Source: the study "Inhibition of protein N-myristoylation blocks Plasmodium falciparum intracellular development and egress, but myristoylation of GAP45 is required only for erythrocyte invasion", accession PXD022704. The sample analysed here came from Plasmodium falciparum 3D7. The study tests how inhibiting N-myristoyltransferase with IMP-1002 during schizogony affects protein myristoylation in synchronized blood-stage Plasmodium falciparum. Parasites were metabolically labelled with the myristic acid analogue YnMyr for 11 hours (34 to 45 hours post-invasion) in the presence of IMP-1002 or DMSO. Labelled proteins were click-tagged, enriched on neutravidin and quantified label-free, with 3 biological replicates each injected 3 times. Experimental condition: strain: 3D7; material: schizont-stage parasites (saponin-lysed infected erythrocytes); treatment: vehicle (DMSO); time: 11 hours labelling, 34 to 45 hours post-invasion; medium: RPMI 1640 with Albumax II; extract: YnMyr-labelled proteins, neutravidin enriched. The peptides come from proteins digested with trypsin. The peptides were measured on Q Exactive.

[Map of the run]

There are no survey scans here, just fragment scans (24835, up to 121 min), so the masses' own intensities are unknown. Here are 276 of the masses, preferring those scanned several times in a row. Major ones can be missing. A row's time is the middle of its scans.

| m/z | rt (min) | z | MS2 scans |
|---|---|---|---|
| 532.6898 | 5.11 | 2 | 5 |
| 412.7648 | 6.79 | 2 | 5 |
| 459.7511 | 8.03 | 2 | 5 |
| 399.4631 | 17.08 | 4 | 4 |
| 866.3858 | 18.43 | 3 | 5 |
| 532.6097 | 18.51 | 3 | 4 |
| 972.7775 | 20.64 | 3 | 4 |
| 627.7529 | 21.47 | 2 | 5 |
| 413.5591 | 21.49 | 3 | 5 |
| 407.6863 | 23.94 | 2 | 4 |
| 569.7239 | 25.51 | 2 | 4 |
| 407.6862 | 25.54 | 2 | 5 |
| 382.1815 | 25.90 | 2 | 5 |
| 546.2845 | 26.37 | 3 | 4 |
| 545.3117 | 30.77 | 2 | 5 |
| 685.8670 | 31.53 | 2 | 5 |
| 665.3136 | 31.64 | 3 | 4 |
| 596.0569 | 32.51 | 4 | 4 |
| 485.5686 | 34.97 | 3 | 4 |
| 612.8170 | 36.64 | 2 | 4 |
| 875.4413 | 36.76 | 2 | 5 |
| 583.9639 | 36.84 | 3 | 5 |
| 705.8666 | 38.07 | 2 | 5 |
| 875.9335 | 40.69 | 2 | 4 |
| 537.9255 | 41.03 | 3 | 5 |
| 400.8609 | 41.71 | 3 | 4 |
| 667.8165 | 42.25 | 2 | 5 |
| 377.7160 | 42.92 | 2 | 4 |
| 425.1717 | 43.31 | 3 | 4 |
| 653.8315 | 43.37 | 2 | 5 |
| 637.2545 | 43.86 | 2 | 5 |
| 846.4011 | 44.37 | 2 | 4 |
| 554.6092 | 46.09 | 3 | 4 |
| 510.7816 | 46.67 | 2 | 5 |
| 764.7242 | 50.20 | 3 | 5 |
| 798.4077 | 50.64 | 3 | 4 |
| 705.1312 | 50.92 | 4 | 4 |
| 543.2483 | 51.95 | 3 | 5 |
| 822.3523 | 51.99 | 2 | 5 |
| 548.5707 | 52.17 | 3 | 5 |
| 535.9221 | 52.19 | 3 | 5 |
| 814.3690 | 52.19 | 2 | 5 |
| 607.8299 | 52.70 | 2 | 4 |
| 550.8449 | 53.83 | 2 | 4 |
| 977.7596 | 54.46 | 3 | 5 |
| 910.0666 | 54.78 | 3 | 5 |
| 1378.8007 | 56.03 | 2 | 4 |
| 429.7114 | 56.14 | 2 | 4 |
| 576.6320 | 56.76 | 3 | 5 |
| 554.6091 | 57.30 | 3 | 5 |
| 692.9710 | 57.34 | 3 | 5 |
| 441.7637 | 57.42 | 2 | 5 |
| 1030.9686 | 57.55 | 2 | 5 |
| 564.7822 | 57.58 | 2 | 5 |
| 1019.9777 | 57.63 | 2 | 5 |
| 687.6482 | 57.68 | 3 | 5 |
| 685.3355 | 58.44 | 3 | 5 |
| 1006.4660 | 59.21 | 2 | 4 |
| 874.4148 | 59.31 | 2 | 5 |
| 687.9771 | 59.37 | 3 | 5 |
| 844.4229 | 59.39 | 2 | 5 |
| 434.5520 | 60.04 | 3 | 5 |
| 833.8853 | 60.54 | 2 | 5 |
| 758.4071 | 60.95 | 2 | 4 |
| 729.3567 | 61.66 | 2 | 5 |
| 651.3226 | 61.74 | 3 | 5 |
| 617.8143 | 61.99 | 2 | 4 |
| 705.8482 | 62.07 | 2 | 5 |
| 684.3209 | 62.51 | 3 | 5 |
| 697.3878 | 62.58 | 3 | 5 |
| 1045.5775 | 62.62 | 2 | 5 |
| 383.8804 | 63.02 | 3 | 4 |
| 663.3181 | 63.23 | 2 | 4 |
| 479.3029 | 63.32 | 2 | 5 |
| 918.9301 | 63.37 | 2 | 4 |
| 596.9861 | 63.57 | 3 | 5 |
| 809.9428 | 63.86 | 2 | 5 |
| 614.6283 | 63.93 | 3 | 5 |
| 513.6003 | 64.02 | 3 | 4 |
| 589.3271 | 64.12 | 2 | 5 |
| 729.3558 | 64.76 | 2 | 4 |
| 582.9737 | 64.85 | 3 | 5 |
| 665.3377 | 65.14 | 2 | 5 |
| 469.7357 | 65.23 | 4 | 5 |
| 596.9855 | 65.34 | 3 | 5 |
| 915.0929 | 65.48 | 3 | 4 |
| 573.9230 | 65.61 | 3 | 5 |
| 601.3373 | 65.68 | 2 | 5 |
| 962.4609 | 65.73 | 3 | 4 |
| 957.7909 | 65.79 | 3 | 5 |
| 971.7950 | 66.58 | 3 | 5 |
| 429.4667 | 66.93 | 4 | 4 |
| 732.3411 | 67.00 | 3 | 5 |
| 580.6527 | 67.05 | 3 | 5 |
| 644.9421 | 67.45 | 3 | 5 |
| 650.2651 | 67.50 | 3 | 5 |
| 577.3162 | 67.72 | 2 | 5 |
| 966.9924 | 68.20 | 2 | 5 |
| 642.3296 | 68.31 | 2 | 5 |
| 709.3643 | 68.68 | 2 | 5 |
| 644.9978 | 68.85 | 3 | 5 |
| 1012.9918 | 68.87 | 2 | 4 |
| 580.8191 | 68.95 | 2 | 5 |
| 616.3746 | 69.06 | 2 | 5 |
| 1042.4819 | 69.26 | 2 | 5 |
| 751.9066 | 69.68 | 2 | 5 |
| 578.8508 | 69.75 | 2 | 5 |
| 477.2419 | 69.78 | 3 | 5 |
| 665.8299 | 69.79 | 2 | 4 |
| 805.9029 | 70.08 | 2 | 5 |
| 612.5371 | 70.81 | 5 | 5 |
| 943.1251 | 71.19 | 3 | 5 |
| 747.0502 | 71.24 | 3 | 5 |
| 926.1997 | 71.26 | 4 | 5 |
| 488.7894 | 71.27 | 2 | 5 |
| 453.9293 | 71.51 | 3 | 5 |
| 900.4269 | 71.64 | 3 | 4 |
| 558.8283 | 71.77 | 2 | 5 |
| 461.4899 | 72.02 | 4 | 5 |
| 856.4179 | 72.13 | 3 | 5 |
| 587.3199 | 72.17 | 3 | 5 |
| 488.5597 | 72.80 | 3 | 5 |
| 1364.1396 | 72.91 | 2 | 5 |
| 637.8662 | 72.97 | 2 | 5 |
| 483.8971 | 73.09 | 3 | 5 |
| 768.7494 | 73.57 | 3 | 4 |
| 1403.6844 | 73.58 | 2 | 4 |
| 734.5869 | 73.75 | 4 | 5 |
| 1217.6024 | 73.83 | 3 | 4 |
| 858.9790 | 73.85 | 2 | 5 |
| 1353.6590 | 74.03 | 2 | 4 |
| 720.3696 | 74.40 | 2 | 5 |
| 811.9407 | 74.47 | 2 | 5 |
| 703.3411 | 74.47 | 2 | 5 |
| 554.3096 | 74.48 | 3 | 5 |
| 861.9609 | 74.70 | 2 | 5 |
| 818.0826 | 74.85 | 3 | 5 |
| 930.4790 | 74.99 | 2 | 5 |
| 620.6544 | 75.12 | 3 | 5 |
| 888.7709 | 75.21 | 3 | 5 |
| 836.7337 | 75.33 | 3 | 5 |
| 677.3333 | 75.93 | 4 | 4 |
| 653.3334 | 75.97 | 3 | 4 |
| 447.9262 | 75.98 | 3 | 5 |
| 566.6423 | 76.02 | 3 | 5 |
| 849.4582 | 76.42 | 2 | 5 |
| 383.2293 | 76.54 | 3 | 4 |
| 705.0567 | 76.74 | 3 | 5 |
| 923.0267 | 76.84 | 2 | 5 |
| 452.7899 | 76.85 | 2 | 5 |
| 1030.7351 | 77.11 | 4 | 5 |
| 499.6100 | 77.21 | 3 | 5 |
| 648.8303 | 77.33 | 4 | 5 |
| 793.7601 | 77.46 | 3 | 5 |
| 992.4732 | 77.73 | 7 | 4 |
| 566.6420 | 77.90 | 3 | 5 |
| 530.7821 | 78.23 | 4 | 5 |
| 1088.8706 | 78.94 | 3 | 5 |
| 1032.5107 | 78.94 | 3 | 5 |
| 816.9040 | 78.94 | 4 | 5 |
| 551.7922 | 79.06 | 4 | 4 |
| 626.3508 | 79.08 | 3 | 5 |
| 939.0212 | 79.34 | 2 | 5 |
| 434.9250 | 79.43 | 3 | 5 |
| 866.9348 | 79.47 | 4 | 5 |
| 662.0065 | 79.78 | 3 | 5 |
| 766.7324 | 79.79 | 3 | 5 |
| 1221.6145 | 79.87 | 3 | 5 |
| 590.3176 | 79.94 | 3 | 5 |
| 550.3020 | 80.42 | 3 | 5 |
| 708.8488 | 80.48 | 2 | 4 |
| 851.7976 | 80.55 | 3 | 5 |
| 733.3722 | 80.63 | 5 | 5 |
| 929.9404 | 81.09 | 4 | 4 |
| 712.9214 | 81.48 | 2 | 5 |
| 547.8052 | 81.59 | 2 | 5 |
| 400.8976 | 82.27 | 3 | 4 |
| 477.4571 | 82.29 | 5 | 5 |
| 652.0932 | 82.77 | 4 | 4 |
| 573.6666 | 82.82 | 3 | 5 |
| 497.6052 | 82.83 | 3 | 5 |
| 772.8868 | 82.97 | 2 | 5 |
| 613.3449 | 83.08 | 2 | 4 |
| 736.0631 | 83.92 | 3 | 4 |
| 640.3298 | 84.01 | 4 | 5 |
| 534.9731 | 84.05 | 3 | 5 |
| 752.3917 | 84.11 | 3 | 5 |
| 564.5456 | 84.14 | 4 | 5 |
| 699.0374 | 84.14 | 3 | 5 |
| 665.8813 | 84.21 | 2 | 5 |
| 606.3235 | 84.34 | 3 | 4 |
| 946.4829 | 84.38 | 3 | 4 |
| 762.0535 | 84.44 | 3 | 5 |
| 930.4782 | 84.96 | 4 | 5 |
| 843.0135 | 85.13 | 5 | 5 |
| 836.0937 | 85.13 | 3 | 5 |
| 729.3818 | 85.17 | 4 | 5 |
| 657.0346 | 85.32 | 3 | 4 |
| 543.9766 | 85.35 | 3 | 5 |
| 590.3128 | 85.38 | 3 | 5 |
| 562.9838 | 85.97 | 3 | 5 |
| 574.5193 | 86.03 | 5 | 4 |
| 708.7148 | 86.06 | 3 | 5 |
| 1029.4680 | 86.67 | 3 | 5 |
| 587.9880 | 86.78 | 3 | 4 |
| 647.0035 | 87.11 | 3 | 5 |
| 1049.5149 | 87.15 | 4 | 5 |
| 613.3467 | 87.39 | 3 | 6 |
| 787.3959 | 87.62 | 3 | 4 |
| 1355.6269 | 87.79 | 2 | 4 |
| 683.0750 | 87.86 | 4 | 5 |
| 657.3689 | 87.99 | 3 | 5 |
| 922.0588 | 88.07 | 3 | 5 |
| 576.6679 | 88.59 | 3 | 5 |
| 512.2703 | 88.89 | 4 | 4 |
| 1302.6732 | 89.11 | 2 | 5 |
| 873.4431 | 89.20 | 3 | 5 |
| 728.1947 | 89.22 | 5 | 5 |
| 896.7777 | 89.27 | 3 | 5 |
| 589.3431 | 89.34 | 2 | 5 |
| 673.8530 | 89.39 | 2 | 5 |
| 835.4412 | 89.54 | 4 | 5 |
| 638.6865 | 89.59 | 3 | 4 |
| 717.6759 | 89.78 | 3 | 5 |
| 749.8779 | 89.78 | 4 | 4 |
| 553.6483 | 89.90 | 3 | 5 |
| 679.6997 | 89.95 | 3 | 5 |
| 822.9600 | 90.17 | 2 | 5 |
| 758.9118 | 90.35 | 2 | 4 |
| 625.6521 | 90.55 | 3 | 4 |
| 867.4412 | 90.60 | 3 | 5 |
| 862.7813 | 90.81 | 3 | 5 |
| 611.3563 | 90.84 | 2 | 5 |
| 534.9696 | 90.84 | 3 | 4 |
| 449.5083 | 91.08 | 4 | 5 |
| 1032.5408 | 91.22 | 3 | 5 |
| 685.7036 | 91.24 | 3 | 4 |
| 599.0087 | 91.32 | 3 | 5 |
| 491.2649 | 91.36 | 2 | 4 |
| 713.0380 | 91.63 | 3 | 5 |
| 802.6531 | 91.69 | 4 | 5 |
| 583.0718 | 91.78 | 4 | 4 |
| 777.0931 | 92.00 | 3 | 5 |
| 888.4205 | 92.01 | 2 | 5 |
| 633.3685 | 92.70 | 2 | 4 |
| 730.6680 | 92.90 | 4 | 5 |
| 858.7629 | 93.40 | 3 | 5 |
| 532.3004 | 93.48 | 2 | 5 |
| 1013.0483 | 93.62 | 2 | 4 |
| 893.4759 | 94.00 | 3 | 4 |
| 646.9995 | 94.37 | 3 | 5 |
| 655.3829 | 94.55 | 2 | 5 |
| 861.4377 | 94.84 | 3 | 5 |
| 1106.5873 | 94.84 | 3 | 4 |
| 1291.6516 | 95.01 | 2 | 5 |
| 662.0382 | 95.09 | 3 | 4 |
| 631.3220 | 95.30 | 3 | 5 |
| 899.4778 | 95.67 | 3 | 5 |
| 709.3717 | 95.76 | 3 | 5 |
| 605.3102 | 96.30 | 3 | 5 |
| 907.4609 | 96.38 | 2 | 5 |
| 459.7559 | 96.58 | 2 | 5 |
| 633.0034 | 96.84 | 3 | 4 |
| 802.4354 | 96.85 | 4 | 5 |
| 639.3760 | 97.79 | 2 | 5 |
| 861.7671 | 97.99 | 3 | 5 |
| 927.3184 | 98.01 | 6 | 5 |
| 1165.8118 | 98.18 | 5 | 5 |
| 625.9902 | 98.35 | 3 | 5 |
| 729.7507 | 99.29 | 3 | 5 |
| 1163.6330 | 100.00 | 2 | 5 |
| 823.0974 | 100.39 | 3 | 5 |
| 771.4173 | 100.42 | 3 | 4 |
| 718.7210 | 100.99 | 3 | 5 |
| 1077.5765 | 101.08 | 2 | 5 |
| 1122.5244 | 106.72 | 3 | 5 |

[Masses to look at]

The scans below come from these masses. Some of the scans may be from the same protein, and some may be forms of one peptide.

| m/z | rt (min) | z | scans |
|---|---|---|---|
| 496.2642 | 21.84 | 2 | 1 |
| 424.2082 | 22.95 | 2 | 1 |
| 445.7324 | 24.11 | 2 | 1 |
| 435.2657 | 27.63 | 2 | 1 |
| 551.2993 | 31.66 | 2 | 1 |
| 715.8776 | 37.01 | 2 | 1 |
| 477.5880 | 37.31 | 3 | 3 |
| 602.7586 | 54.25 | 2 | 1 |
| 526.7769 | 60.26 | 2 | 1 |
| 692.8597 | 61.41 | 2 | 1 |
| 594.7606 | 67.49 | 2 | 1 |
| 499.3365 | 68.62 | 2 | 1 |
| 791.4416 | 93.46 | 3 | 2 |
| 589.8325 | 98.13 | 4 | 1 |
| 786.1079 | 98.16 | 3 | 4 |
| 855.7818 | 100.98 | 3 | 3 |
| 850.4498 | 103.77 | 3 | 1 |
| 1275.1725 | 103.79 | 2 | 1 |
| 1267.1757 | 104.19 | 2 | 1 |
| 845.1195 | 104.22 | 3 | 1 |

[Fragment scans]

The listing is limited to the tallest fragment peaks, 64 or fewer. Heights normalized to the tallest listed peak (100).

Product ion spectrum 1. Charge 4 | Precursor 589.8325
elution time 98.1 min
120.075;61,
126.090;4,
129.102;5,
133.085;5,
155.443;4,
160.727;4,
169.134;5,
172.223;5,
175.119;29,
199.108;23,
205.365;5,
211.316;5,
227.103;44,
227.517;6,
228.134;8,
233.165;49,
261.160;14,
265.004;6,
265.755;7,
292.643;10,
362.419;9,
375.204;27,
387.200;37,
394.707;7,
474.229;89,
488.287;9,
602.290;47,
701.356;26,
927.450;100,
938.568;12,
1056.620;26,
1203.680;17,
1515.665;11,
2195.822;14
Annotated peaks:
m/z 175.119: y1+ +R
m/z 387.200: y3+ +PD
m/z 474.229: y4+ +S
m/z 602.290: y5+ +Q
m/z 701.356: y6+ +V
m/z 927.450: y8+ +PE
m/z 261.160: b2+ +FL
m/z 375.204: b3+ +N
m/z 488.287: b4+ +L
m/z 1056.620: b9+
m/z 1203.680: b10+ +F
m/z 292.643: y5-H2O++
m/z 233.165: a2+
m/z 199.108: internal-PE-CO
m/z 227.103: internal-PE
m/z 228.134: internal-LN
Suggested sequence: FLNLIKPVMFLLPEVQSPDR
Match confidence: 99%
Protein: Protein transport protein SEC61 subunit alpha (PF3D7_1346100, Q8IDN6)

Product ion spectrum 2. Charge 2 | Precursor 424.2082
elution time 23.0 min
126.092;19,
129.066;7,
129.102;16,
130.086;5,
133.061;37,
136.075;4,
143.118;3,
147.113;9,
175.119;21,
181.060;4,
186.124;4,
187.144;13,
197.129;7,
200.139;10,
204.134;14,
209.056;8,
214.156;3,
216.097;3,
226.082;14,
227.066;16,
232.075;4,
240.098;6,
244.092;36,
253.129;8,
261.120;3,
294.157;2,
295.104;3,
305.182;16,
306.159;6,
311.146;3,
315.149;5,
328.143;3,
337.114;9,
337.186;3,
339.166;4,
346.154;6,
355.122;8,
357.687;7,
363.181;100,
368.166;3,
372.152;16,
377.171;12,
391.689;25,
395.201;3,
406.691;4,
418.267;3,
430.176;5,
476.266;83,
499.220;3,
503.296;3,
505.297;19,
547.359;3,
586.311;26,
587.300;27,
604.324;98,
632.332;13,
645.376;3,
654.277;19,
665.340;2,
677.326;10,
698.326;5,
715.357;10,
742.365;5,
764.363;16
Annotated peaks:
m/z 175.119: y1+ +R
m/z 306.159: y2+ +M
m/z 363.181: y3+ +G
m/z 476.266: y4+ +I
m/z 604.324: y5+ +Q
m/z 244.092: b2+ +DQ
m/z 372.152: b3+ +Q
m/z 346.154: y3-NH3+
m/z 587.300: y5-NH3+
m/z 715.357: y6-NH3+
m/z 226.082: b2-H2O+
m/z 227.066: b2-NH3+
m/z 355.122: b3-NH3+
m/z 216.097: a2+
Suggested sequence: DQQIGMR
Match confidence: 90%
Protein: Protein transport protein SEC61 subunit alpha (PF3D7_1346100, Q8IDN6)

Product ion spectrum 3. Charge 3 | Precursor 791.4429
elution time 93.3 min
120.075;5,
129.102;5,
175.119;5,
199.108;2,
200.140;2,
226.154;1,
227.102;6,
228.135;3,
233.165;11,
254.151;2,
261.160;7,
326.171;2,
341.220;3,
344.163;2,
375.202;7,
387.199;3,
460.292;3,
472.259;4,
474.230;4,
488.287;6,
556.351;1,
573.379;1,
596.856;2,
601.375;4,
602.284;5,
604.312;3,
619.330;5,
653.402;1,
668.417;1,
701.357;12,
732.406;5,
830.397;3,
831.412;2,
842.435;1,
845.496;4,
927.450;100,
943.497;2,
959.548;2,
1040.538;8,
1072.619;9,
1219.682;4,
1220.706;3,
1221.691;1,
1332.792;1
Compared with scan 1, the neutral mass is about 16.01 Da heavier. Shared peaks include scan 1's b3+, b4+, y1+, y3+, y4+, y5+, y6+ and y8+. Shifted by that mass: that scan's b9+ to 1072.619, b10+ to 1219.682.
Annotated peaks:
m/z 175.119: y1+ +R
m/z 387.199: y3+ +PD
m/z 474.230: y4+ +S
m/z 602.284: y5+ +Q
m/z 701.357: y6+ +V
m/z 830.397: y7+ +E
m/z 927.450: y8+ +P
m/z 1040.538: y9+ +L
m/z 261.160: b2+ +FL
m/z 375.202: b3+ +N
m/z 488.287: b4+ +L
m/z 601.375: b5+ +I
m/z 1072.619: b9+
m/z 1219.682: b10+ +F
m/z 233.165: a2+
m/z 460.292: a4+
m/z 573.379: a5+
m/z 199.108: internal-PE-CO
m/z 200.140: internal-LN-CO
m/z 226.154: internal-KP
m/z 227.102: internal-PE
m/z 228.135: internal-LN
m/z 326.171: internal-PEV
m/z 341.220: internal-LNL
m/z 344.163: internal-PVM[+15.9949]
m/z 472.259: internal-KPVM[+15.9949]
m/z 604.312: internal-PVM[+15.9949]FL
Suggested sequence: FLNLIKPVM[+15.9949]FLLPEVQSPDR
Match confidence: 99%
Protein: Protein transport protein SEC61 subunit alpha (PF3D7_1346100, Q8IDN6)

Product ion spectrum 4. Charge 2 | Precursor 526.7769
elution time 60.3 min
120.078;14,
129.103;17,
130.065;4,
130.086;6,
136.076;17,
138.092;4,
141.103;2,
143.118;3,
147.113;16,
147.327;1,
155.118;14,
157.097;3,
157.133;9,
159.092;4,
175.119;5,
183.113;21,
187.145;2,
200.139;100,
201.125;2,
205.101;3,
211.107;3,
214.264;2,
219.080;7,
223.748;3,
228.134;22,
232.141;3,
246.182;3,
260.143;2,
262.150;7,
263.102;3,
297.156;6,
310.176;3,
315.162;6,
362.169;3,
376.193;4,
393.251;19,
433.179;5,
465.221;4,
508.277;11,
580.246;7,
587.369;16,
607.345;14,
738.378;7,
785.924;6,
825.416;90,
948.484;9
Annotated peaks:
m/z 147.113: y1+ +K
m/z 246.182: y2+ +V
m/z 393.251: y3+ +F
m/z 508.277: y4+ +D
m/z 607.345: y5+ +V
m/z 738.378: y6+ +M
m/z 825.416: y7+ +S
m/z 228.134: b2+ +NL
m/z 315.162: b3+ +S
m/z 129.103: y1-H2O+
m/z 130.086: y1-NH3+
m/z 211.107: b2-NH3+
m/z 297.156: b3-H2O+
m/z 200.139: a2+
m/z 183.113: internal-LS-H2O
m/z 201.125: internal-LS
m/z 219.080: internal-SM
m/z 263.102: internal-DF
m/z 362.169: internal-VDF
m/z 120.078: immonium F
Suggested sequence: NLSMVDFVK
Match confidence: 99%
Protein: LITAF-like zinc finger protein, putative (PF3D7_0412000, Q9U0H0)

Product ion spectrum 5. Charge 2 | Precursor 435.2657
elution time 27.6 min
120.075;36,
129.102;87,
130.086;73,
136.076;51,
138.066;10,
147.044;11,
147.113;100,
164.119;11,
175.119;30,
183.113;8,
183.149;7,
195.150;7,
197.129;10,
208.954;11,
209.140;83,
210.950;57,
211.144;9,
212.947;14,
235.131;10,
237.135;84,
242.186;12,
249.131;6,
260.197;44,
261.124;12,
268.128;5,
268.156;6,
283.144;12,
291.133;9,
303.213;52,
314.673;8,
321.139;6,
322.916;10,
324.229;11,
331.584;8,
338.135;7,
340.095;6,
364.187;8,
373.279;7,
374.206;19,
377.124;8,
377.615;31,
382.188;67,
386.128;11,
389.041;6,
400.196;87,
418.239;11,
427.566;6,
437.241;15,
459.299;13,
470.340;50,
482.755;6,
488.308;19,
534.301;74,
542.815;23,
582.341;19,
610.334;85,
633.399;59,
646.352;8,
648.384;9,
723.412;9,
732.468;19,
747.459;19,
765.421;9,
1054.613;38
Annotated peaks:
m/z 147.113: y1+ +K
m/z 260.197: y2+ +I
m/z 373.279: y3+ +L
m/z 470.340: y4+ +P
m/z 633.399: y5+ +Y
m/z 732.468: y6+ +V
m/z 237.135: b2+ +HV
m/z 400.196: b3+ +Y
m/z 249.131: b4++ +P
m/z 610.334: b5+ +L
m/z 723.412: b6+ +I
m/z 129.102: y1-H2O+
m/z 130.086: y1-NH3+
m/z 242.186: y2-H2O+
m/z 382.188: b3-H2O+
m/z 209.140: a2+
m/z 582.341: a5+
m/z 183.149: internal-PL-CO
m/z 211.144: internal-PL
m/z 261.124: internal-YP
m/z 324.229: internal-PLI
m/z 374.206: internal-YPL
m/z 136.076: immonium Y
Suggested sequence: HVYPLIK
Match confidence: 99%
Protein: LITAF-like zinc finger protein, putative (PF3D7_0412000, Q9U0H0)

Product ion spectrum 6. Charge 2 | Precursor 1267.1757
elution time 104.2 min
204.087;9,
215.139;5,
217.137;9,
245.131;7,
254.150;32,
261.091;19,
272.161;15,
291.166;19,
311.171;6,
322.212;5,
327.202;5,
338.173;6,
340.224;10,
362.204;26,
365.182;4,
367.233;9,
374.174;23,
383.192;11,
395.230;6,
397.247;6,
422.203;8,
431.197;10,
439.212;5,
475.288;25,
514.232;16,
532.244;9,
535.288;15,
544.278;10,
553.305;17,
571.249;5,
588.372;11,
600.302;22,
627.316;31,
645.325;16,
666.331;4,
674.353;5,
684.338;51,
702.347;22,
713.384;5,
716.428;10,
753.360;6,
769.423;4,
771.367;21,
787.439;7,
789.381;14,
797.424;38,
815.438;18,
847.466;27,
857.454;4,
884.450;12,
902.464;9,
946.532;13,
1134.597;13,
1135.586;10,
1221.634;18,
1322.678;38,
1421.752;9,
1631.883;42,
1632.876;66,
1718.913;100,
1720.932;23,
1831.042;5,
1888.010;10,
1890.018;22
Annotated peaks:
m/z 291.166: y3+ +GSK
m/z 362.204: y4+ +A
m/z 475.288: y5+ +L
m/z 588.372: y6+ +L
m/z 716.428: y7+ +Q
m/z 847.466: y8+ +M
m/z 946.532: y9+ +V
m/z 1134.597: y11+ +GM
m/z 1221.634: y12+ +S
m/z 1322.678: y13+ +T
m/z 1421.752: y14+ +V
m/z 1631.883: y16+ +PI
m/z 1718.913: y17+ +S
m/z 272.161: b3+ +GTL
m/z 532.244: b5+ +ME
m/z 645.325: b6+ +L
m/z 702.347: b7+ +G
m/z 815.438: b8+ +I
m/z 902.464: b9+ +S
m/z 254.150: b3-H2O+
m/z 514.232: b5-H2O+
m/z 627.316: b6-H2O+
m/z 684.338: b7-H2O+
m/z 797.424: b8-H2O+
m/z 884.450: b9-H2O+
m/z 674.353: a7+
m/z 787.439: a8+
m/z 215.139: internal-TL
m/z 217.137: internal-LM-CO
m/z 245.131: internal-LM
m/z 261.091: internal-ME
m/z 374.174: internal-LME
m/z 397.247: internal-SPIV
m/z 431.197: internal-MELG
m/z 1632.876: y16+ isotope
Suggested sequence: GTLMELGISPIVTSGMVMQLLAGSK
Match confidence: 99%
Protein: Protein transport protein SEC61 subunit alpha (PF3D7_1346100, Q8IDN6)

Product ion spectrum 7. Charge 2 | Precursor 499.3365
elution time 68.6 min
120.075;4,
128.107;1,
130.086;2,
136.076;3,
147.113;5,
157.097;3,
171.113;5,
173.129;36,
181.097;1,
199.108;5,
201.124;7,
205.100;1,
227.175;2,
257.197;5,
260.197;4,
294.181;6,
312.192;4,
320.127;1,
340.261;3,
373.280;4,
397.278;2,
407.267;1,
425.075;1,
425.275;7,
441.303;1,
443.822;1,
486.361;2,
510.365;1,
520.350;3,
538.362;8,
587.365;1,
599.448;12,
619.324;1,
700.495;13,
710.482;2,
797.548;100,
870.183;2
Annotated peaks:
m/z 147.113: y1+ +K
m/z 260.197: y2+ +L
m/z 373.280: y3+ +L
m/z 486.361: y4+ +I
m/z 599.448: y5+ +I
m/z 700.495: y6+ +T
m/z 797.548: y7+ +P
m/z 201.124: b2+ +SL
m/z 130.086: y1-NH3+
m/z 173.129: a2+
m/z 171.113: internal-PT-CO
m/z 181.097: internal-PT-H2O
m/z 199.108: internal-PT
m/z 227.175: internal-II
m/z 294.181: internal-LPT-H2O
m/z 312.192: internal-LPT
m/z 340.261: internal-IIL
m/z 425.275: internal-LPTI
m/z 441.303: internal-TIIL
m/z 538.362: internal-PTIIL
Suggested sequence: SLPTIILLK
Match confidence: 99%
Protein: Thioredoxin 2 (TRX2, Q8IDP4)

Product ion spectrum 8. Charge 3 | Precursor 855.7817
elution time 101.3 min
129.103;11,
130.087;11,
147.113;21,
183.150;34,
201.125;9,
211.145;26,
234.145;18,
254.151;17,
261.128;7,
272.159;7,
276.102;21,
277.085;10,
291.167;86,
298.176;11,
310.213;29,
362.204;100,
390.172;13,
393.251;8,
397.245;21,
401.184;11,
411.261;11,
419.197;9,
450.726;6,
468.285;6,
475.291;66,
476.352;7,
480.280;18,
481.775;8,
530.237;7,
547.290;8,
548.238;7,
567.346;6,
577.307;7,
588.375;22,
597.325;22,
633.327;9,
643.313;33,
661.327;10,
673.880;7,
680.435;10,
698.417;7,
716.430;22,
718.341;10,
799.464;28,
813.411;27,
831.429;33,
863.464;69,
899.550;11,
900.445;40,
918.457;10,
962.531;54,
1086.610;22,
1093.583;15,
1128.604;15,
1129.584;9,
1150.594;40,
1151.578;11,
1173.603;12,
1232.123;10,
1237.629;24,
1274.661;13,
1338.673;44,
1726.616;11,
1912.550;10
Relative to scan 6, this peptide measures about 31.99 Da heavier. Shared peaks include scan 6's b3+, y3+, y4+, y5+, y6+ and y7+.
Annotated peaks:
m/z 147.113: y1+ +K
m/z 234.145: y2+ +S
m/z 291.167: y3+ +G
m/z 362.204: y4+ +A
m/z 475.291: y5+ +L
m/z 588.375: y6+ +L
m/z 716.430: y7+ +Q
m/z 863.464: y8+ +M[+15.9949]
m/z 962.531: y9+ +V
m/z 481.775: y9++
m/z 1093.583: y10+ +M
m/z 547.290: y10++
m/z 1150.594: y11+ +G
m/z 1237.629: y12+ +S
m/z 1338.673: y13+ +T
m/z 272.159: b3+ +GTL
m/z 419.197: b4+ +M[+15.9949]
m/z 548.238: b5+ +E
m/z 661.327: b6+ +L
m/z 718.341: b7+ +G
m/z 831.429: b8+ +I
m/z 918.457: b9+ +S
m/z 1128.604: b11+ +PI
m/z 129.103: y1-H2O+
m/z 130.087: y1-NH3+
m/z 698.417: y7-H2O+
m/z 799.464: y8-CH4SO+
m/z 254.151: b3-H2O+
m/z 401.184: b4-H2O+
m/z 530.237: b5-H2O+
m/z 597.325: b6-CH4SO+
m/z 643.313: b6-H2O+
m/z 813.411: b8-H2O+
m/z 900.445: b9-H2O+
m/z 633.327: a6+
m/z 183.150: internal-PI-CO
m/z 201.125: internal-IS
m/z 211.145: internal-PI
m/z 261.128: internal-LM[+15.9949]
m/z 276.102: internal-M[+15.9949]Q
m/z 277.085: internal-M[+15.9949]E
m/z 298.176: internal-ISP
m/z 310.213: internal-PIV
m/z 390.172: internal-LM[+15.9949]E
m/z 397.245: internal-SPIV
m/z 411.261: internal-ISPI
Suggested sequence: GTLM[+15.9949]ELGISPIVTSGMVM[+15.9949]QLLAGSK
Match confidence: 99%
Protein: Protein transport protein SEC61 subunit alpha (PF3D7_1346100, Q8IDN6)

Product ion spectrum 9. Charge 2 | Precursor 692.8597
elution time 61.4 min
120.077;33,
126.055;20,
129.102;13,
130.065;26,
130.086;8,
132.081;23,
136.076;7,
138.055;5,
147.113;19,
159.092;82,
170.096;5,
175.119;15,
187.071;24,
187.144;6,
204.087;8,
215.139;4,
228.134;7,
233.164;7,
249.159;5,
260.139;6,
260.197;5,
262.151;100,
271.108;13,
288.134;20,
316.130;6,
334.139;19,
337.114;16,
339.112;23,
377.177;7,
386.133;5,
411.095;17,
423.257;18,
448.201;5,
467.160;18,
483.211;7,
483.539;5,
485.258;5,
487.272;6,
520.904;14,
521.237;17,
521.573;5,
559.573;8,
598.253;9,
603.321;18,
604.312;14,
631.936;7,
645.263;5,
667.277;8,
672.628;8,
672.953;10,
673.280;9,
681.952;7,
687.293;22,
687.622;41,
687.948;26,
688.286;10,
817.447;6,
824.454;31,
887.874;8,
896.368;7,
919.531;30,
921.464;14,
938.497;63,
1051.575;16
Annotated peaks:
m/z 147.113: y1+ +K
m/z 260.197: y2+ +I
m/z 423.257: y3+ +Y
m/z 824.454: y7+
m/z 938.497: y8+ +N
m/z 1051.575: y9+ +L
m/z 187.071: b2+ +EG
m/z 334.139: b3+ +F
m/z 129.102: y1-H2O+
m/z 130.086: y1-NH3+
m/z 921.464: y8-NH3+
m/z 316.130: b3-H2O+
m/z 136.076: immonium Y
Suggested sequence: EGFLNSNSLYIK
Match confidence: 99%
Protein: LITAF-like zinc finger protein, putative (PF3D7_0412000, Q9U0H0)

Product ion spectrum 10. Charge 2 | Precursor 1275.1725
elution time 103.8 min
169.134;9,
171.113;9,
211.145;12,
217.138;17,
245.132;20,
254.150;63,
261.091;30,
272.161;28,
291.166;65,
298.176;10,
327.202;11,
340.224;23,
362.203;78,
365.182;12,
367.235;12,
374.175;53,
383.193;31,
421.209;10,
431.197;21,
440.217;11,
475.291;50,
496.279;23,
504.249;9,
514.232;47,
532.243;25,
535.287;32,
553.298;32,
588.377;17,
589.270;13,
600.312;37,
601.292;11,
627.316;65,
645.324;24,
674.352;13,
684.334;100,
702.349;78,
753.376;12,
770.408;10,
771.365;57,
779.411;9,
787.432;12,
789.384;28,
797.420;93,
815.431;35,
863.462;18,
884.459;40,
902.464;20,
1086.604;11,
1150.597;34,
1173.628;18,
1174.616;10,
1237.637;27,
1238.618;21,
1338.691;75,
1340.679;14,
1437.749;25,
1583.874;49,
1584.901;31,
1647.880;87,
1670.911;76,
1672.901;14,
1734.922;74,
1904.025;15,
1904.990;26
Compared with scan 8, the neutral mass is about 15.99 Da lighter. Recurring here: scan 8's y3+, y4+, y5+, y6+, y8+, y11+, y12+ and y13+. Moved by the same mass: scan 8's b5+ to 532.243, b6+ to 645.324, b7+ to 702.349, b8+ to 815.431, b9+ to 902.464.
Annotated peaks:
m/z 291.166: y3+ +GSK
m/z 362.203: y4+ +A
m/z 475.291: y5+ +L
m/z 588.377: y6+ +L
m/z 863.462: y8+ +M[+15.9949]Q
m/z 1150.597: y11+ +GMV
m/z 1237.637: y12+ +S
m/z 1338.691: y13+ +T
m/z 1437.749: y14+ +V
m/z 1647.880: y16+ +PI
m/z 1734.922: y17+ +S
m/z 1904.990: y19+ +GI
m/z 272.161: b3+ +GTL
m/z 532.243: b5+ +ME
m/z 645.324: b6+ +L
m/z 702.349: b7+ +G
m/z 815.431: b8+ +I
m/z 902.464: b9+ +S
m/z 1086.604: y11-CH4SO+
m/z 1173.628: y12-CH4SO+
m/z 1583.874: y16-CH4SO+
m/z 1670.911: y17-CH4SO+
m/z 254.150: b3-H2O+
m/z 514.232: b5-H2O+
m/z 627.316: b6-H2O+
m/z 684.334: b7-H2O+
m/z 797.420: b8-H2O+
m/z 884.459: b9-H2O+
m/z 504.249: a5+
m/z 674.352: a7+
m/z 171.113: internal-LG
m/z 211.145: internal-PI
m/z 217.138: internal-LM-CO
m/z 245.132: internal-LM
m/z 261.091: internal-ME
m/z 298.176: internal-ISP
m/z 374.175: internal-LME
m/z 431.197: internal-MELG
Suggested sequence: GTLMELGISPIVTSGMVM[+15.9949]QLLAGSK
Match confidence: 98%
Protein: Protein transport protein SEC61 subunit alpha (PF3D7_1346100, Q8IDN6)

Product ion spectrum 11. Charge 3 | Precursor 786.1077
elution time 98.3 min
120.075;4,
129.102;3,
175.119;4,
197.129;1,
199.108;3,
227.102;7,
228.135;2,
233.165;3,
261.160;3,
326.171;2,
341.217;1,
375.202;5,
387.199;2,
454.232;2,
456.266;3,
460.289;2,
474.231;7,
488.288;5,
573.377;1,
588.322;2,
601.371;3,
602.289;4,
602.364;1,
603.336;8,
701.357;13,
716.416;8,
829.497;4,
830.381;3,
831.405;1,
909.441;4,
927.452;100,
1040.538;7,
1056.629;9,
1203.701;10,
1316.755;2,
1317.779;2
Same neutral mass as scan 1, in a different charge state and at about the same time. The peaks in common include that scan's b9+, b10+, y1+, y3+, y4+, y5+, y6+ and y8+.
Annotated peaks:
m/z 175.119: y1+ +R
m/z 387.199: y3+ +PD
m/z 474.231: y4+ +S
m/z 602.289: y5+ +Q
m/z 701.357: y6+ +V
m/z 927.452: y8+ +PE
m/z 1040.538: y9+ +L
m/z 261.160: b2+ +FL
m/z 375.202: b3+ +N
m/z 488.288: b4+ +L
m/z 601.371: b5+ +I
m/z 1056.629: b9+
m/z 1203.701: b10+ +F
m/z 909.441: y8-H2O+
m/z 233.165: a2+
m/z 460.289: a4+
m/z 573.377: a5+
m/z 197.129: internal-PV
m/z 199.108: internal-PE-CO
m/z 227.102: internal-PE
m/z 228.135: internal-LN
m/z 326.171: internal-PEV
m/z 341.217: internal-LNL
m/z 454.232: internal-PEVQ
m/z 456.266: internal-KPVM
m/z 588.322: internal-PVMFL
Suggested sequence: FLNLIKPVMFLLPEVQSPDR
Match confidence: 99%
Protein: Protein transport protein SEC61 subunit alpha (PF3D7_1346100, Q8IDN6)

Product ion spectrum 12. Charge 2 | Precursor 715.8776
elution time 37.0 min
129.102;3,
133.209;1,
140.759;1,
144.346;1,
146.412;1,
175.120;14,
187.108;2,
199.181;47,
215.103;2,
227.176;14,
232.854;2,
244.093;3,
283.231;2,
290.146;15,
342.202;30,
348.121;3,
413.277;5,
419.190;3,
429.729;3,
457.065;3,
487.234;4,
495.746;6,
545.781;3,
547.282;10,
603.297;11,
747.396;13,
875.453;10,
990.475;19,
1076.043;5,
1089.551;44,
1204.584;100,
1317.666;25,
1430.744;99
Annotated peaks:
m/z 175.120: y1+ +R
m/z 290.146: y2+ +D
m/z 419.190: y3+ +E
m/z 547.282: y4+ +K
m/z 747.396: y6+ +SL
m/z 875.453: y7+ +Q
m/z 990.475: y8+ +D
m/z 495.746: y8++
m/z 1089.551: y9+ +V
m/z 1204.584: y10+ +D
m/z 1317.666: y11+ +I
m/z 227.176: b2+ +II
m/z 342.202: b3+ +D
m/z 487.234: y8-NH3++
m/z 199.181: a2+
m/z 1430.744: precursor+
m/z 187.108: internal-DV-CO
m/z 215.103: internal-DV
m/z 244.093: internal-DQ
Suggested sequence: IIDVDQSLKEDR
Match confidence: 99%
Protein: Protein transport protein SEC61 subunit alpha (PF3D7_1346100, Q8IDN6)

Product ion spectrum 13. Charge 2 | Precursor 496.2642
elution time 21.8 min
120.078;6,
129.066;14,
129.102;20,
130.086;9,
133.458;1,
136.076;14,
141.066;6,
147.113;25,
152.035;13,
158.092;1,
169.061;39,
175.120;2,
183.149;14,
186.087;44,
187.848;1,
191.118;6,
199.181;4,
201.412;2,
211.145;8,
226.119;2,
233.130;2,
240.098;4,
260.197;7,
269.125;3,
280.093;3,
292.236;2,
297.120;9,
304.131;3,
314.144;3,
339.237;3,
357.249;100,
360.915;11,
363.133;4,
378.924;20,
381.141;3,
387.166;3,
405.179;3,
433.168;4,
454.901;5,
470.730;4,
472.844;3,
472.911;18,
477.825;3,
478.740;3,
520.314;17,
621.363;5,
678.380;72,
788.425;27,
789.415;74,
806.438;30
Annotated peaks:
m/z 147.113: y1+ +K
m/z 260.197: y2+ +I
m/z 357.249: y3+ +P
m/z 520.314: y4+ +Y
m/z 621.363: y5+ +T
m/z 678.380: y6+ +G
m/z 806.438: y7+ +Q
m/z 186.087: b2+ +GQ
m/z 314.144: b3+ +Q
m/z 129.102: y1-H2O+
m/z 130.086: y1-NH3+
m/z 339.237: y3-H2O+
m/z 788.425: y7-H2O+
m/z 789.415: y7-NH3+
m/z 169.061: b2-NH3+
m/z 297.120: b3-NH3+
m/z 158.092: a2+
m/z 183.149: internal-PI-CO
m/z 211.145: internal-PI
m/z 136.076: immonium Y
Suggested sequence: GQQGTYPIK
Match confidence: 99%
Protein: Protein transport protein SEC61 subunit alpha (PF3D7_1346100, Q8IDN6)

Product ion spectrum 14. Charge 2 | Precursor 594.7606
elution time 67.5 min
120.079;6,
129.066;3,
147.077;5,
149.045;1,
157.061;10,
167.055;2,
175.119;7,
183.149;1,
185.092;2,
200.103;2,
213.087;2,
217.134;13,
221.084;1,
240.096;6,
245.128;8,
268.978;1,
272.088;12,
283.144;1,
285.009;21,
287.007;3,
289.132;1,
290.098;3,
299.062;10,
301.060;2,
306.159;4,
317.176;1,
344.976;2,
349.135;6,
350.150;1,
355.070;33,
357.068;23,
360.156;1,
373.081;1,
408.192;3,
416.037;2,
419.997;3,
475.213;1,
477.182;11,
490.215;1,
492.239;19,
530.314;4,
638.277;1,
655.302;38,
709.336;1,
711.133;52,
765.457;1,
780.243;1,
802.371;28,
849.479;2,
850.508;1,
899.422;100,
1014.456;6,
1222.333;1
Annotated peaks:
m/z 175.119: y1+ +R
m/z 306.159: y2+ +M
m/z 492.239: y3+ +W
m/z 655.302: y4+ +Y
m/z 802.371: y5+ +F
m/z 899.422: y6+ +P
m/z 1014.456: y7+ +D
m/z 290.098: b3+ +SSD
m/z 289.132: y2-NH3+
m/z 475.213: y3-NH3+
m/z 638.277: y4-NH3+
m/z 157.061: b2-H2O+
m/z 272.088: b3-H2O+
m/z 147.077: a2+
m/z 185.092: internal-DP-CO
m/z 213.087: internal-DP
m/z 217.134: internal-PF-CO
m/z 245.128: internal-PF
m/z 350.150: internal-YW
m/z 360.156: internal-DPF
m/z 408.192: internal-PFY
m/z 120.079: immonium F
Suggested sequence: SSDPFYWMR
Match confidence: 99%
Protein: Protein transport protein SEC61 subunit alpha (PF3D7_1346100, Q8IDN6)

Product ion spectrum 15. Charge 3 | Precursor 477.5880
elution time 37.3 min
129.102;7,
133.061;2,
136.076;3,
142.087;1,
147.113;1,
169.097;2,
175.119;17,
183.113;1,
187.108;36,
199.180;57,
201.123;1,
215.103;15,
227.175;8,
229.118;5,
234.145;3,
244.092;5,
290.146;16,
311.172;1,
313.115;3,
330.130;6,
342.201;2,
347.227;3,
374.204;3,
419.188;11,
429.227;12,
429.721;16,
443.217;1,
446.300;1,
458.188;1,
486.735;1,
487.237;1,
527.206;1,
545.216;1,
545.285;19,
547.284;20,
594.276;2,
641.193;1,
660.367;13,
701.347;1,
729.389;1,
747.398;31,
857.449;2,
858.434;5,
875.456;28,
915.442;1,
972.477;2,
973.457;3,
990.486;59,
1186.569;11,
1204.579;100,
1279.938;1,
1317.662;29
Same neutral mass as scan 12, at another charge and at about the same time. Recurring here: that scan's y2+, y3+, y4+, y6+, y7+, y8+, y10+ and y11+.
Annotated peaks:
m/z 175.119: y1+ +R
m/z 290.146: y2+ +D
m/z 419.188: y3+ +E
m/z 547.284: y4+ +K
m/z 660.367: y5+ +L
m/z 747.398: y6+ +S
m/z 374.204: y6++
m/z 875.456: y7+ +Q
m/z 990.486: y8+ +D
m/z 545.285: y9++ +V
m/z 1204.579: y10+ +D
m/z 1317.662: y11+ +I
m/z 227.175: b2+ +II
m/z 342.201: b3+ +D
m/z 729.389: y6-H2O+
m/z 857.449: y7-H2O+
m/z 858.434: y7-NH3+
m/z 429.227: y7-H2O++
m/z 429.721: y7-NH3++
m/z 972.477: y8-H2O+
m/z 973.457: y8-NH3+
m/z 486.735: y8-H2O++
m/z 487.237: y8-NH3++
m/z 1186.569: y10-H2O+
m/z 594.276: y10-NH3++
m/z 199.180: a2+
m/z 183.113: internal-SL-H2O
m/z 187.108: internal-DV-CO
m/z 201.123: internal-SL
m/z 215.103: internal-DV
m/z 229.118: internal-ID
m/z 244.092: internal-DQ
m/z 330.130: internal-DVD
m/z 458.188: internal-DVDQ
Suggested sequence: IIDVDQSLKEDR
Match confidence: 99%
Protein: Protein transport protein SEC61 subunit alpha (PF3D7_1346100, Q8IDN6)

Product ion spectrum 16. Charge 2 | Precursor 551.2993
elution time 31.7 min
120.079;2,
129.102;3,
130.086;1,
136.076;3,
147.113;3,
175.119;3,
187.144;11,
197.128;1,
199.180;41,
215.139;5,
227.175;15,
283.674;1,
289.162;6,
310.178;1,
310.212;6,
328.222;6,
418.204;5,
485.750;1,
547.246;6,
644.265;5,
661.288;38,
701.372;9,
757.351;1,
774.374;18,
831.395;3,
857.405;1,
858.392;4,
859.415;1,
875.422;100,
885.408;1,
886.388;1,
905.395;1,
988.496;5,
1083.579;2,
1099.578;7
Annotated peaks:
m/z 175.119: y1+ +R
m/z 289.162: y2+ +N
m/z 418.204: y3+ +E
m/z 547.246: y4+ +E
m/z 661.288: y5+ +N
m/z 774.374: y6+ +I
m/z 875.422: y7+ +T
m/z 988.496: y8+ +I
m/z 227.175: b2+ +II
m/z 328.222: b3+ +T
m/z 644.265: y5-NH3+
m/z 757.351: y6-NH3+
m/z 857.405: y7-H2O+
m/z 858.392: y7-NH3+
m/z 485.750: y8-H2O++
m/z 310.212: b3-H2O+
m/z 199.180: a2+
m/z 187.144: internal-IT-CO
m/z 197.128: internal-IT-H2O
m/z 215.139: internal-IT
Suggested sequence: IITINEENR
Match confidence: 99%
Protein: Mitochondrial import receptor subunit TOM22, putative (PF3D7_0524700, Q8I3L8)

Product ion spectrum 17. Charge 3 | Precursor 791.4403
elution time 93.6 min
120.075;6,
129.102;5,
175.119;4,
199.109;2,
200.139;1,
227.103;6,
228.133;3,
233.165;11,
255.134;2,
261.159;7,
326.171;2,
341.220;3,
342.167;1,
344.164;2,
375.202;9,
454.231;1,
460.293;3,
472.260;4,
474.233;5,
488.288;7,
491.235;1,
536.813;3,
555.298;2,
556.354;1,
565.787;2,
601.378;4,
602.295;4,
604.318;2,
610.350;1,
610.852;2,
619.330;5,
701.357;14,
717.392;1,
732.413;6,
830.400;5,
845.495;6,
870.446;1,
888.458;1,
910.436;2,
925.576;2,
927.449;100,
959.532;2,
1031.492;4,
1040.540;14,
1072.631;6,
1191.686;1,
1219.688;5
The same precursor as scan 3 and at about the same time. Recurring here: that scan's b10+, y1+, y4+, y5+, y6+, y7+, y8+ and y9+.
Annotated peaks:
m/z 175.119: y1+ +R
m/z 474.233: y4+ +SPD
m/z 602.295: y5+ +Q
m/z 701.357: y6+ +V
m/z 830.400: y7+ +E
m/z 927.449: y8+ +P
m/z 1040.540: y9+ +L
m/z 261.159: b2+ +FL
m/z 375.202: b3+ +N
m/z 488.288: b4+ +L
m/z 601.378: b5+ +I
m/z 925.576: b8+ +KPV
m/z 1072.631: b9+ +M[+15.9949]
m/z 536.813: b9++
m/z 1219.688: b10+ +F
m/z 610.350: b10++
m/z 910.436: y8-NH3+
m/z 233.165: a2+
m/z 460.293: a4+
m/z 199.109: internal-PE-CO
m/z 200.139: internal-LN-CO
m/z 227.103: internal-PE
m/z 228.133: internal-LN
m/z 326.171: internal-PEV
m/z 341.220: internal-LNL
m/z 344.164: internal-PVM[+15.9949]
m/z 454.231: internal-PEVQ
m/z 472.260: internal-KPVM[+15.9949]
m/z 491.235: internal-PVM[+15.9949]F
m/z 604.318: internal-PVM[+15.9949]FL
Suggested sequence: FLNLIKPVM[+15.9949]FLLPEVQSPDR
Match confidence: 99%
Protein: Protein transport protein SEC61 subunit alpha (PF3D7_1346100, Q8IDN6)

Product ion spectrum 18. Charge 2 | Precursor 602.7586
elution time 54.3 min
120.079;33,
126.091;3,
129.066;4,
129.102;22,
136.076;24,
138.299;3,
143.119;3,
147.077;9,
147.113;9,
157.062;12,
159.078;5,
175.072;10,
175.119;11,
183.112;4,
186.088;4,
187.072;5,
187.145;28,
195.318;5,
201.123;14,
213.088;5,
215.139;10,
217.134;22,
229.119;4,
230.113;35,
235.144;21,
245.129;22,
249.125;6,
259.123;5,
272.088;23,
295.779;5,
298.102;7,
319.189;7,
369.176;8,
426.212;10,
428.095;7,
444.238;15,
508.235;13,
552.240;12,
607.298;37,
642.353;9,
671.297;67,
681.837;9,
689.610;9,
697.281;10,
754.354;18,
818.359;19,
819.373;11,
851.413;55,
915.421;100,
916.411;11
Relative to scan 14, this peptide measures about 16.00 Da heavier. The peaks in common include that scan's y1+. Shifted by that mass: that scan's y3+ to 508.235, y4+ to 671.297, y5+ to 818.359, y6+ to 915.421.
Annotated peaks:
m/z 175.119: y1+ +R
m/z 508.235: y3+ +WM[+15.9949]
m/z 671.297: y4+ +Y
m/z 818.359: y5+ +F
m/z 915.421: y6+ +P
m/z 175.072: b2+ +SS
m/z 697.281: b6+
m/z 444.238: y3-CH4SO+
m/z 607.298: y4-CH4SO+
m/z 157.062: b2-H2O+
m/z 272.088: b3-H2O+
m/z 147.077: a2+
m/z 213.088: internal-DP
m/z 217.134: internal-PF-CO
m/z 245.129: internal-PF
m/z 120.079: immonium F
m/z 136.076: immonium Y
Suggested sequence: SSDPFYWM[+15.9949]R
Match confidence: 95%
Protein: Protein transport protein SEC61 subunit alpha (PF3D7_1346100, Q8IDN6)

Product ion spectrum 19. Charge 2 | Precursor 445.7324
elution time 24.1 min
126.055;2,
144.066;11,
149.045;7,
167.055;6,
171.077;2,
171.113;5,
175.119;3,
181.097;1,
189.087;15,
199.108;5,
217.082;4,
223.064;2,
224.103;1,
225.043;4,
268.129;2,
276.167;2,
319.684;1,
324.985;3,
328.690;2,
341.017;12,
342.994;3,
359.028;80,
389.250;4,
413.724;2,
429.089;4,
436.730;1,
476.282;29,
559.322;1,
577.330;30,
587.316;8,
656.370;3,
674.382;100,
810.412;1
Annotated peaks:
m/z 175.119: y1+ +R
m/z 276.167: y2+ +T
m/z 389.250: y3+ +L
m/z 476.282: y4+ +S
m/z 577.330: y5+ +T
m/z 674.382: y6+ +P
m/z 217.082: b2+ +DT
m/z 559.322: y5-H2O+
m/z 656.370: y6-H2O+
m/z 328.690: y6-H2O++
m/z 189.087: a2+
m/z 436.730: precursor-H2O++
m/z 171.113: internal-TP-CO
m/z 181.097: internal-TP-H2O
m/z 199.108: internal-TP
Suggested sequence: DTPTSLTR
Match confidence: 99%
Protein: Protein transport protein SEC61 subunit alpha (PF3D7_1346100, Q8IDN6)

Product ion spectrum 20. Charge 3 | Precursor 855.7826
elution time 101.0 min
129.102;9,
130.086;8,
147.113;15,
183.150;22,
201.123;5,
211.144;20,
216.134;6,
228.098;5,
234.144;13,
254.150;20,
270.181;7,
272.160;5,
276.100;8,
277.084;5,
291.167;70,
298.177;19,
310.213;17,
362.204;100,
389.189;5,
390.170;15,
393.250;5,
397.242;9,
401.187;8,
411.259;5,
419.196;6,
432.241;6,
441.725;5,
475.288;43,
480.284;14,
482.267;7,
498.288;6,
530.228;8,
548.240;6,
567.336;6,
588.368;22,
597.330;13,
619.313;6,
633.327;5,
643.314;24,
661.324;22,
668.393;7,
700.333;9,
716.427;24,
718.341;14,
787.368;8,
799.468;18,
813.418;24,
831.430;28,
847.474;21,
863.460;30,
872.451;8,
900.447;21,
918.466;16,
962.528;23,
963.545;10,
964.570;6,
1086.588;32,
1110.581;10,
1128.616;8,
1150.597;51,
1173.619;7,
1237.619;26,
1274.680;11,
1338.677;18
Same precursor as scan 8 and at about the same time. The peaks in common include that scan's y5+, y6+, y7+, y8+, y9+, y11+, y12+ and y13+.
Annotated peaks:
m/z 147.113: y1+ +K
m/z 234.144: y2+ +S
m/z 291.167: y3+ +G
m/z 362.204: y4+ +A
m/z 475.288: y5+ +L
m/z 588.368: y6+ +L
m/z 716.427: y7+ +Q
m/z 863.460: y8+ +M[+15.9949]
m/z 432.241: y8++
m/z 962.528: y9+ +V
m/z 1150.597: y11+ +GM
m/z 1237.619: y12+ +S
m/z 619.313: y12++
m/z 1338.677: y13+ +T
m/z 272.160: b3+ +GTL
m/z 419.196: b4+ +M[+15.9949]
m/z 548.240: b5+ +E
m/z 661.324: b6+ +L
m/z 718.341: b7+ +G
m/z 831.430: b8+ +I
m/z 918.466: b9+ +S
m/z 1128.616: b11+ +PI
m/z 129.102: y1-H2O+
m/z 130.086: y1-NH3+
m/z 216.134: y2-H2O+
m/z 799.468: y8-CH4SO+
m/z 1274.680: y13-CH4SO+
m/z 254.150: b3-H2O+
m/z 401.187: b4-H2O+
m/z 530.228: b5-H2O+
m/z 643.314: b6-H2O+
m/z 700.333: b7-H2O+
m/z 813.418: b8-H2O+
m/z 900.447: b9-H2O+
m/z 1110.581: b11-H2O+
m/z 633.327: a6+
m/z 183.150: internal-PI-CO
m/z 201.123: internal-IS
m/z 211.144: internal-PI
m/z 276.100: internal-M[+15.9949]Q
m/z 277.084: internal-M[+15.9949]E
m/z 298.177: internal-ISP
m/z 310.213: internal-PIV
m/z 390.170: internal-LM[+15.9949]E
m/z 397.242: internal-SPIV
m/z 411.259: internal-ISPI
Suggested sequence: GTLM[+15.9949]ELGISPIVTSGMVM[+15.9949]QLLAGSK
Match confidence: 95%
Protein: Protein transport protein SEC61 subunit alpha (PF3D7_1346100, Q8IDN6)

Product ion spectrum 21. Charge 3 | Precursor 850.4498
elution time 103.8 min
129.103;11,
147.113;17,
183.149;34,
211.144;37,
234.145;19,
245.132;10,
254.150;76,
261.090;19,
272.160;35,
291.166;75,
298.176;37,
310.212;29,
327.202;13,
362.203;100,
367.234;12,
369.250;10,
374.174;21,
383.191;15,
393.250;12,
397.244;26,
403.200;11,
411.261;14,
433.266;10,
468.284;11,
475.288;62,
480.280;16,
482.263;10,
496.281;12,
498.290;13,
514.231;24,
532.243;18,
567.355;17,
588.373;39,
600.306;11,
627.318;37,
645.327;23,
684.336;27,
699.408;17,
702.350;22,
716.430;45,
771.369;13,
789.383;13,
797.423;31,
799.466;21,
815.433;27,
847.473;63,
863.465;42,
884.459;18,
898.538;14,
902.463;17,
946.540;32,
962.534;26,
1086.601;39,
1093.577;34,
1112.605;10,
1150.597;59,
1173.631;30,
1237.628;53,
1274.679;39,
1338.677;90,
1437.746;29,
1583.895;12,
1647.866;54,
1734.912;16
Same neutral mass as scan 10, in a different charge state and at about the same time. The peaks in common include scan 10's y6+, y8+, y11+, y12+, y13+, y14+, y16+ and y17+.
Annotated peaks:
m/z 147.113: y1+ +K
m/z 234.145: y2+ +S
m/z 291.166: y3+ +G
m/z 362.203: y4+ +A
m/z 475.288: y5+ +L
m/z 588.373: y6+ +L
m/z 716.430: y7+ +Q
m/z 863.465: y8+ +M[+15.9949]
m/z 962.534: y9+ +V
m/z 1093.577: y10+ +M
m/z 1150.597: y11+ +G
m/z 1237.628: y12+ +S
m/z 1338.677: y13+ +T
m/z 1437.746: y14+ +V
m/z 1647.866: y16+ +PI
m/z 1734.912: y17+ +S
m/z 272.160: b3+ +GTL
m/z 403.200: b4+ +M
m/z 532.243: b5+ +E
m/z 645.327: b6+ +L
m/z 702.350: b7+ +G
m/z 815.433: b8+ +I
m/z 902.463: b9+ +S
m/z 1112.605: b11+ +PI
m/z 129.103: y1-H2O+
m/z 699.408: y7-NH3+
m/z 799.466: y8-CH4SO+
m/z 898.538: y9-CH4SO+
m/z 1086.601: y11-CH4SO+
m/z 1173.631: y12-CH4SO+
m/z 1274.679: y13-CH4SO+
m/z 254.150: b3-H2O+
m/z 514.231: b5-H2O+
m/z 627.318: b6-H2O+
m/z 684.336: b7-H2O+
m/z 797.423: b8-H2O+
m/z 884.459: b9-H2O+
m/z 183.149: internal-PI-CO
m/z 211.144: internal-PI
m/z 245.132: internal-LM
m/z 261.090: internal-ME
m/z 298.176: internal-ISP
m/z 310.212: internal-PIV
m/z 374.174: internal-LME
m/z 397.244: internal-SPIV
m/z 411.261: internal-ISPI
m/z 498.290: internal-PIVTS
Suggested sequence: GTLMELGISPIVTSGMVM[+15.9949]QLLAGSK
Match confidence: 55%
Competing matches: GTLMELGISPIVTSGM[+15.9949]VMQLLAGSK (confidence 40%)
These differ only in where the modification sits.
Protein: Protein transport protein SEC61 subunit alpha (PF3D7_1346100, Q8IDN6)

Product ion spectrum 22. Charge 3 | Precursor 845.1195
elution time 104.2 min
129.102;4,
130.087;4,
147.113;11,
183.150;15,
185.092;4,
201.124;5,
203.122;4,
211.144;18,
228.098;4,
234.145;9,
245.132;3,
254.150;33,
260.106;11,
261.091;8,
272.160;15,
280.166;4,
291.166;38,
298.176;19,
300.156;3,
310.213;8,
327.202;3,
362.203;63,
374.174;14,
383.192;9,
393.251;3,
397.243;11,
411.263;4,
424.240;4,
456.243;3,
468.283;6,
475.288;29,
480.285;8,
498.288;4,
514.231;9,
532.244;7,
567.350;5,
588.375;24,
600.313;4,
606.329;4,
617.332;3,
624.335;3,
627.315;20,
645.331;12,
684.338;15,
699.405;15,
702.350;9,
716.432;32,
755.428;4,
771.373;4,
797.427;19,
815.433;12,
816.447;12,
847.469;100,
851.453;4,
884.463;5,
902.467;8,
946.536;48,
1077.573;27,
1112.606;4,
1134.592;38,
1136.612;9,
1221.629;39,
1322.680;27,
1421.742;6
The same neutral mass as scan 6, at another charge and at about the same time. Shared peaks include that scan's y6+, y7+, y8+, y9+, y11+, y12+, y13+ and y14+.
Annotated peaks:
m/z 147.113: y1+ +K
m/z 234.145: y2+ +S
m/z 291.166: y3+ +G
m/z 362.203: y4+ +A
m/z 475.288: y5+ +L
m/z 588.375: y6+ +L
m/z 716.432: y7+ +Q
m/z 847.469: y8+ +M
m/z 424.240: y8++
m/z 946.536: y9+ +V
m/z 1077.573: y10+ +M
m/z 1134.592: y11+ +G
m/z 1221.629: y12+ +S
m/z 1322.680: y13+ +T
m/z 1421.742: y14+ +V
m/z 816.447: y16++ +PI
m/z 272.160: b3+ +GTL
m/z 532.244: b5+ +ME
m/z 645.331: b6+ +L
m/z 702.350: b7+ +G
m/z 815.433: b8+ +I
m/z 902.467: b9+ +S
m/z 1112.606: b11+ +PI
m/z 129.102: y1-H2O+
m/z 130.087: y1-NH3+
m/z 699.405: y7-NH3+
m/z 851.453: y17-NH3++
m/z 254.150: b3-H2O+
m/z 514.231: b5-H2O+
m/z 627.315: b6-H2O+
m/z 684.338: b7-H2O+
m/z 797.427: b8-H2O+
m/z 884.463: b9-H2O+
m/z 617.332: a6+
m/z 183.150: internal-PI-CO
m/z 185.092: internal-SP
m/z 201.124: internal-IS
m/z 211.144: internal-PI
m/z 245.132: internal-LM
m/z 260.106: internal-MQ
m/z 261.091: internal-ME
m/z 280.166: internal-ISP-H2O
m/z 298.176: internal-ISP
m/z 300.156: internal-ELG
m/z 310.213: internal-PIV
m/z 374.174: internal-LME
m/z 397.243: internal-SPIV
m/z 411.263: internal-ISPI
Suggested sequence: GTLMELGISPIVTSGMVMQLLAGSK
Match confidence: 99%
Protein: Protein transport protein SEC61 subunit alpha (PF3D7_1346100, Q8IDN6)

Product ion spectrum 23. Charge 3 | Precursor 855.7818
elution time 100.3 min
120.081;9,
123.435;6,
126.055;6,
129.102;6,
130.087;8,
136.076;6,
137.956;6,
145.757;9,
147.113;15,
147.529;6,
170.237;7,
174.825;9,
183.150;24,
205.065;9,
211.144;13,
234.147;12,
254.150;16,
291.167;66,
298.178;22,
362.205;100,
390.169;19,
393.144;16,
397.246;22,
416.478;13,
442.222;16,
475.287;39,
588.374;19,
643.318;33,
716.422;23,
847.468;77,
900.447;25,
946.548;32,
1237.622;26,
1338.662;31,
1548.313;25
Same precursor as scan 8. A modification may sit on another residue here, which would move the fragments between the two sites. Recurring here: that scan's y2+, y3+, y4+, y5+, y6+, y7+, y12+ and y13+.
Annotated peaks:
m/z 147.113: y1+ +K
m/z 234.147: y2+ +S
m/z 291.167: y3+ +G
m/z 362.205: y4+ +A
m/z 475.287: y5+ +L
m/z 588.374: y6+ +L
m/z 716.422: y7+ +Q
m/z 847.468: y8+ +M
m/z 946.548: y9+ +V
m/z 1237.622: y12+ +SGM[+15.9949]
m/z 1338.662: y13+ +T
m/z 129.102: y1-H2O+
m/z 130.087: y1-NH3+
m/z 254.150: b3-H2O+
m/z 643.318: b6-H2O+
m/z 900.447: b9-H2O+
m/z 183.150: internal-PI-CO
m/z 205.065: internal-GM[+15.9949]
m/z 211.144: internal-PI
m/z 298.178: internal-ISP
m/z 390.169: internal-LM[+15.9949]E
m/z 393.144: internal-TSGM[+15.9949]
m/z 397.246: internal-SPIV
Suggested sequence: GTLM[+15.9949]ELGISPIVTSGM[+15.9949]VMQLLAGSK
Match confidence: 90%
Protein: Protein transport protein SEC61 subunit alpha (PF3D7_1346100, Q8IDN6)

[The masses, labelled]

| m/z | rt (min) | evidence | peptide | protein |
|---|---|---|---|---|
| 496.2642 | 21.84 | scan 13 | GQQGTYPIK | Protein transport protein SEC61 subunit alpha (Q8IDN6) |
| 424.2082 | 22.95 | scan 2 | DQQIGMR | Protein transport protein SEC61 subunit alpha (Q8IDN6) |
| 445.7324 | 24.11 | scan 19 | DTPTSLTR | Protein transport protein SEC61 subunit alpha (Q8IDN6) |
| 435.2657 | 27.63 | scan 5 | HVYPLIK | LITAF-like zinc finger protein, putative (Q9U0H0) |
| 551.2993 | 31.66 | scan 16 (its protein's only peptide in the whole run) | IITINEENR | Mitochondrial import receptor subunit TOM22, putative (Q8I3L8) (rests on one peptide) |
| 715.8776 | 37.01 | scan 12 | IIDVDQSLKEDR | Protein transport protein SEC61 subunit alpha (Q8IDN6) |
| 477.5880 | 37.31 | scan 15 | IIDVDQSLKEDR | Protein transport protein SEC61 subunit alpha (Q8IDN6) |
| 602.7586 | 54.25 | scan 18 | SSDPFYWM[+15.9949]R | Protein transport protein SEC61 subunit alpha (Q8IDN6) |
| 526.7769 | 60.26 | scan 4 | NLSMVDFVK | LITAF-like zinc finger protein, putative (Q9U0H0) |
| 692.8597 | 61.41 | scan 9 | EGFLNSNSLYIK | LITAF-like zinc finger protein, putative (Q9U0H0) |
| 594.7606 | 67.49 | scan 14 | SSDPFYWMR | Protein transport protein SEC61 subunit alpha (Q8IDN6) |
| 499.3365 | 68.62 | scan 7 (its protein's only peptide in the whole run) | SLPTIILLK | TRX2 (rests on one peptide) |
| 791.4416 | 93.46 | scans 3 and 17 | FLNLIKPVM[+15.9949]FLLPEVQSPDR | Protein transport protein SEC61 subunit alpha (Q8IDN6) |
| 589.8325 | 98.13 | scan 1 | FLNLIKPVMFLLPEVQSPDR | Protein transport protein SEC61 subunit alpha (Q8IDN6) |
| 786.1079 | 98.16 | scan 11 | FLNLIKPVMFLLPEVQSPDR | Protein transport protein SEC61 subunit alpha (Q8IDN6) |
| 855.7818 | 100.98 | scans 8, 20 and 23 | GTLM[+15.9949]ELGISPIVTSGMVM[+15.9949]QLLAGSK | Protein transport protein SEC61 subunit alpha (Q8IDN6) |
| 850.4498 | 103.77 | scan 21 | GTLMELGISPIVTSGMVM[+15.9949]QLLAGSK (site uncertain) | Protein transport protein SEC61 subunit alpha (Q8IDN6) |
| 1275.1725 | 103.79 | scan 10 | GTLMELGISPIVTSGMVM[+15.9949]QLLAGSK | Protein transport protein SEC61 subunit alpha (Q8IDN6) |
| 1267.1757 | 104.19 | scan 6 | GTLMELGISPIVTSGMVMQLLAGSK | Protein transport protein SEC61 subunit alpha (Q8IDN6) |
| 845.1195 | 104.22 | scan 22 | GTLMELGISPIVTSGMVMQLLAGSK | Protein transport protein SEC61 subunit alpha (Q8IDN6) |

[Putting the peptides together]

- Scans 1, 2, 3, 6, 8, 10, 11, 12, 13, 14, 15, 17, 18, 19, 20, 21, 22 and 23: 7 peptides of Protein transport protein SEC61 subunit alpha (PF3D7_1346100, Q8IDN6). These scans cover residues 4-23, 57-65, 73-109, 274-282, 394-400 and 404-411 of its 472 residues.
- Scans 4, 5 and 9: 3 peptides of LITAF-like zinc finger protein, putative (PF3D7_0412000, Q9U0H0). These scans cover residues 169-175, 334-345 and 412-420 of its 778 residues.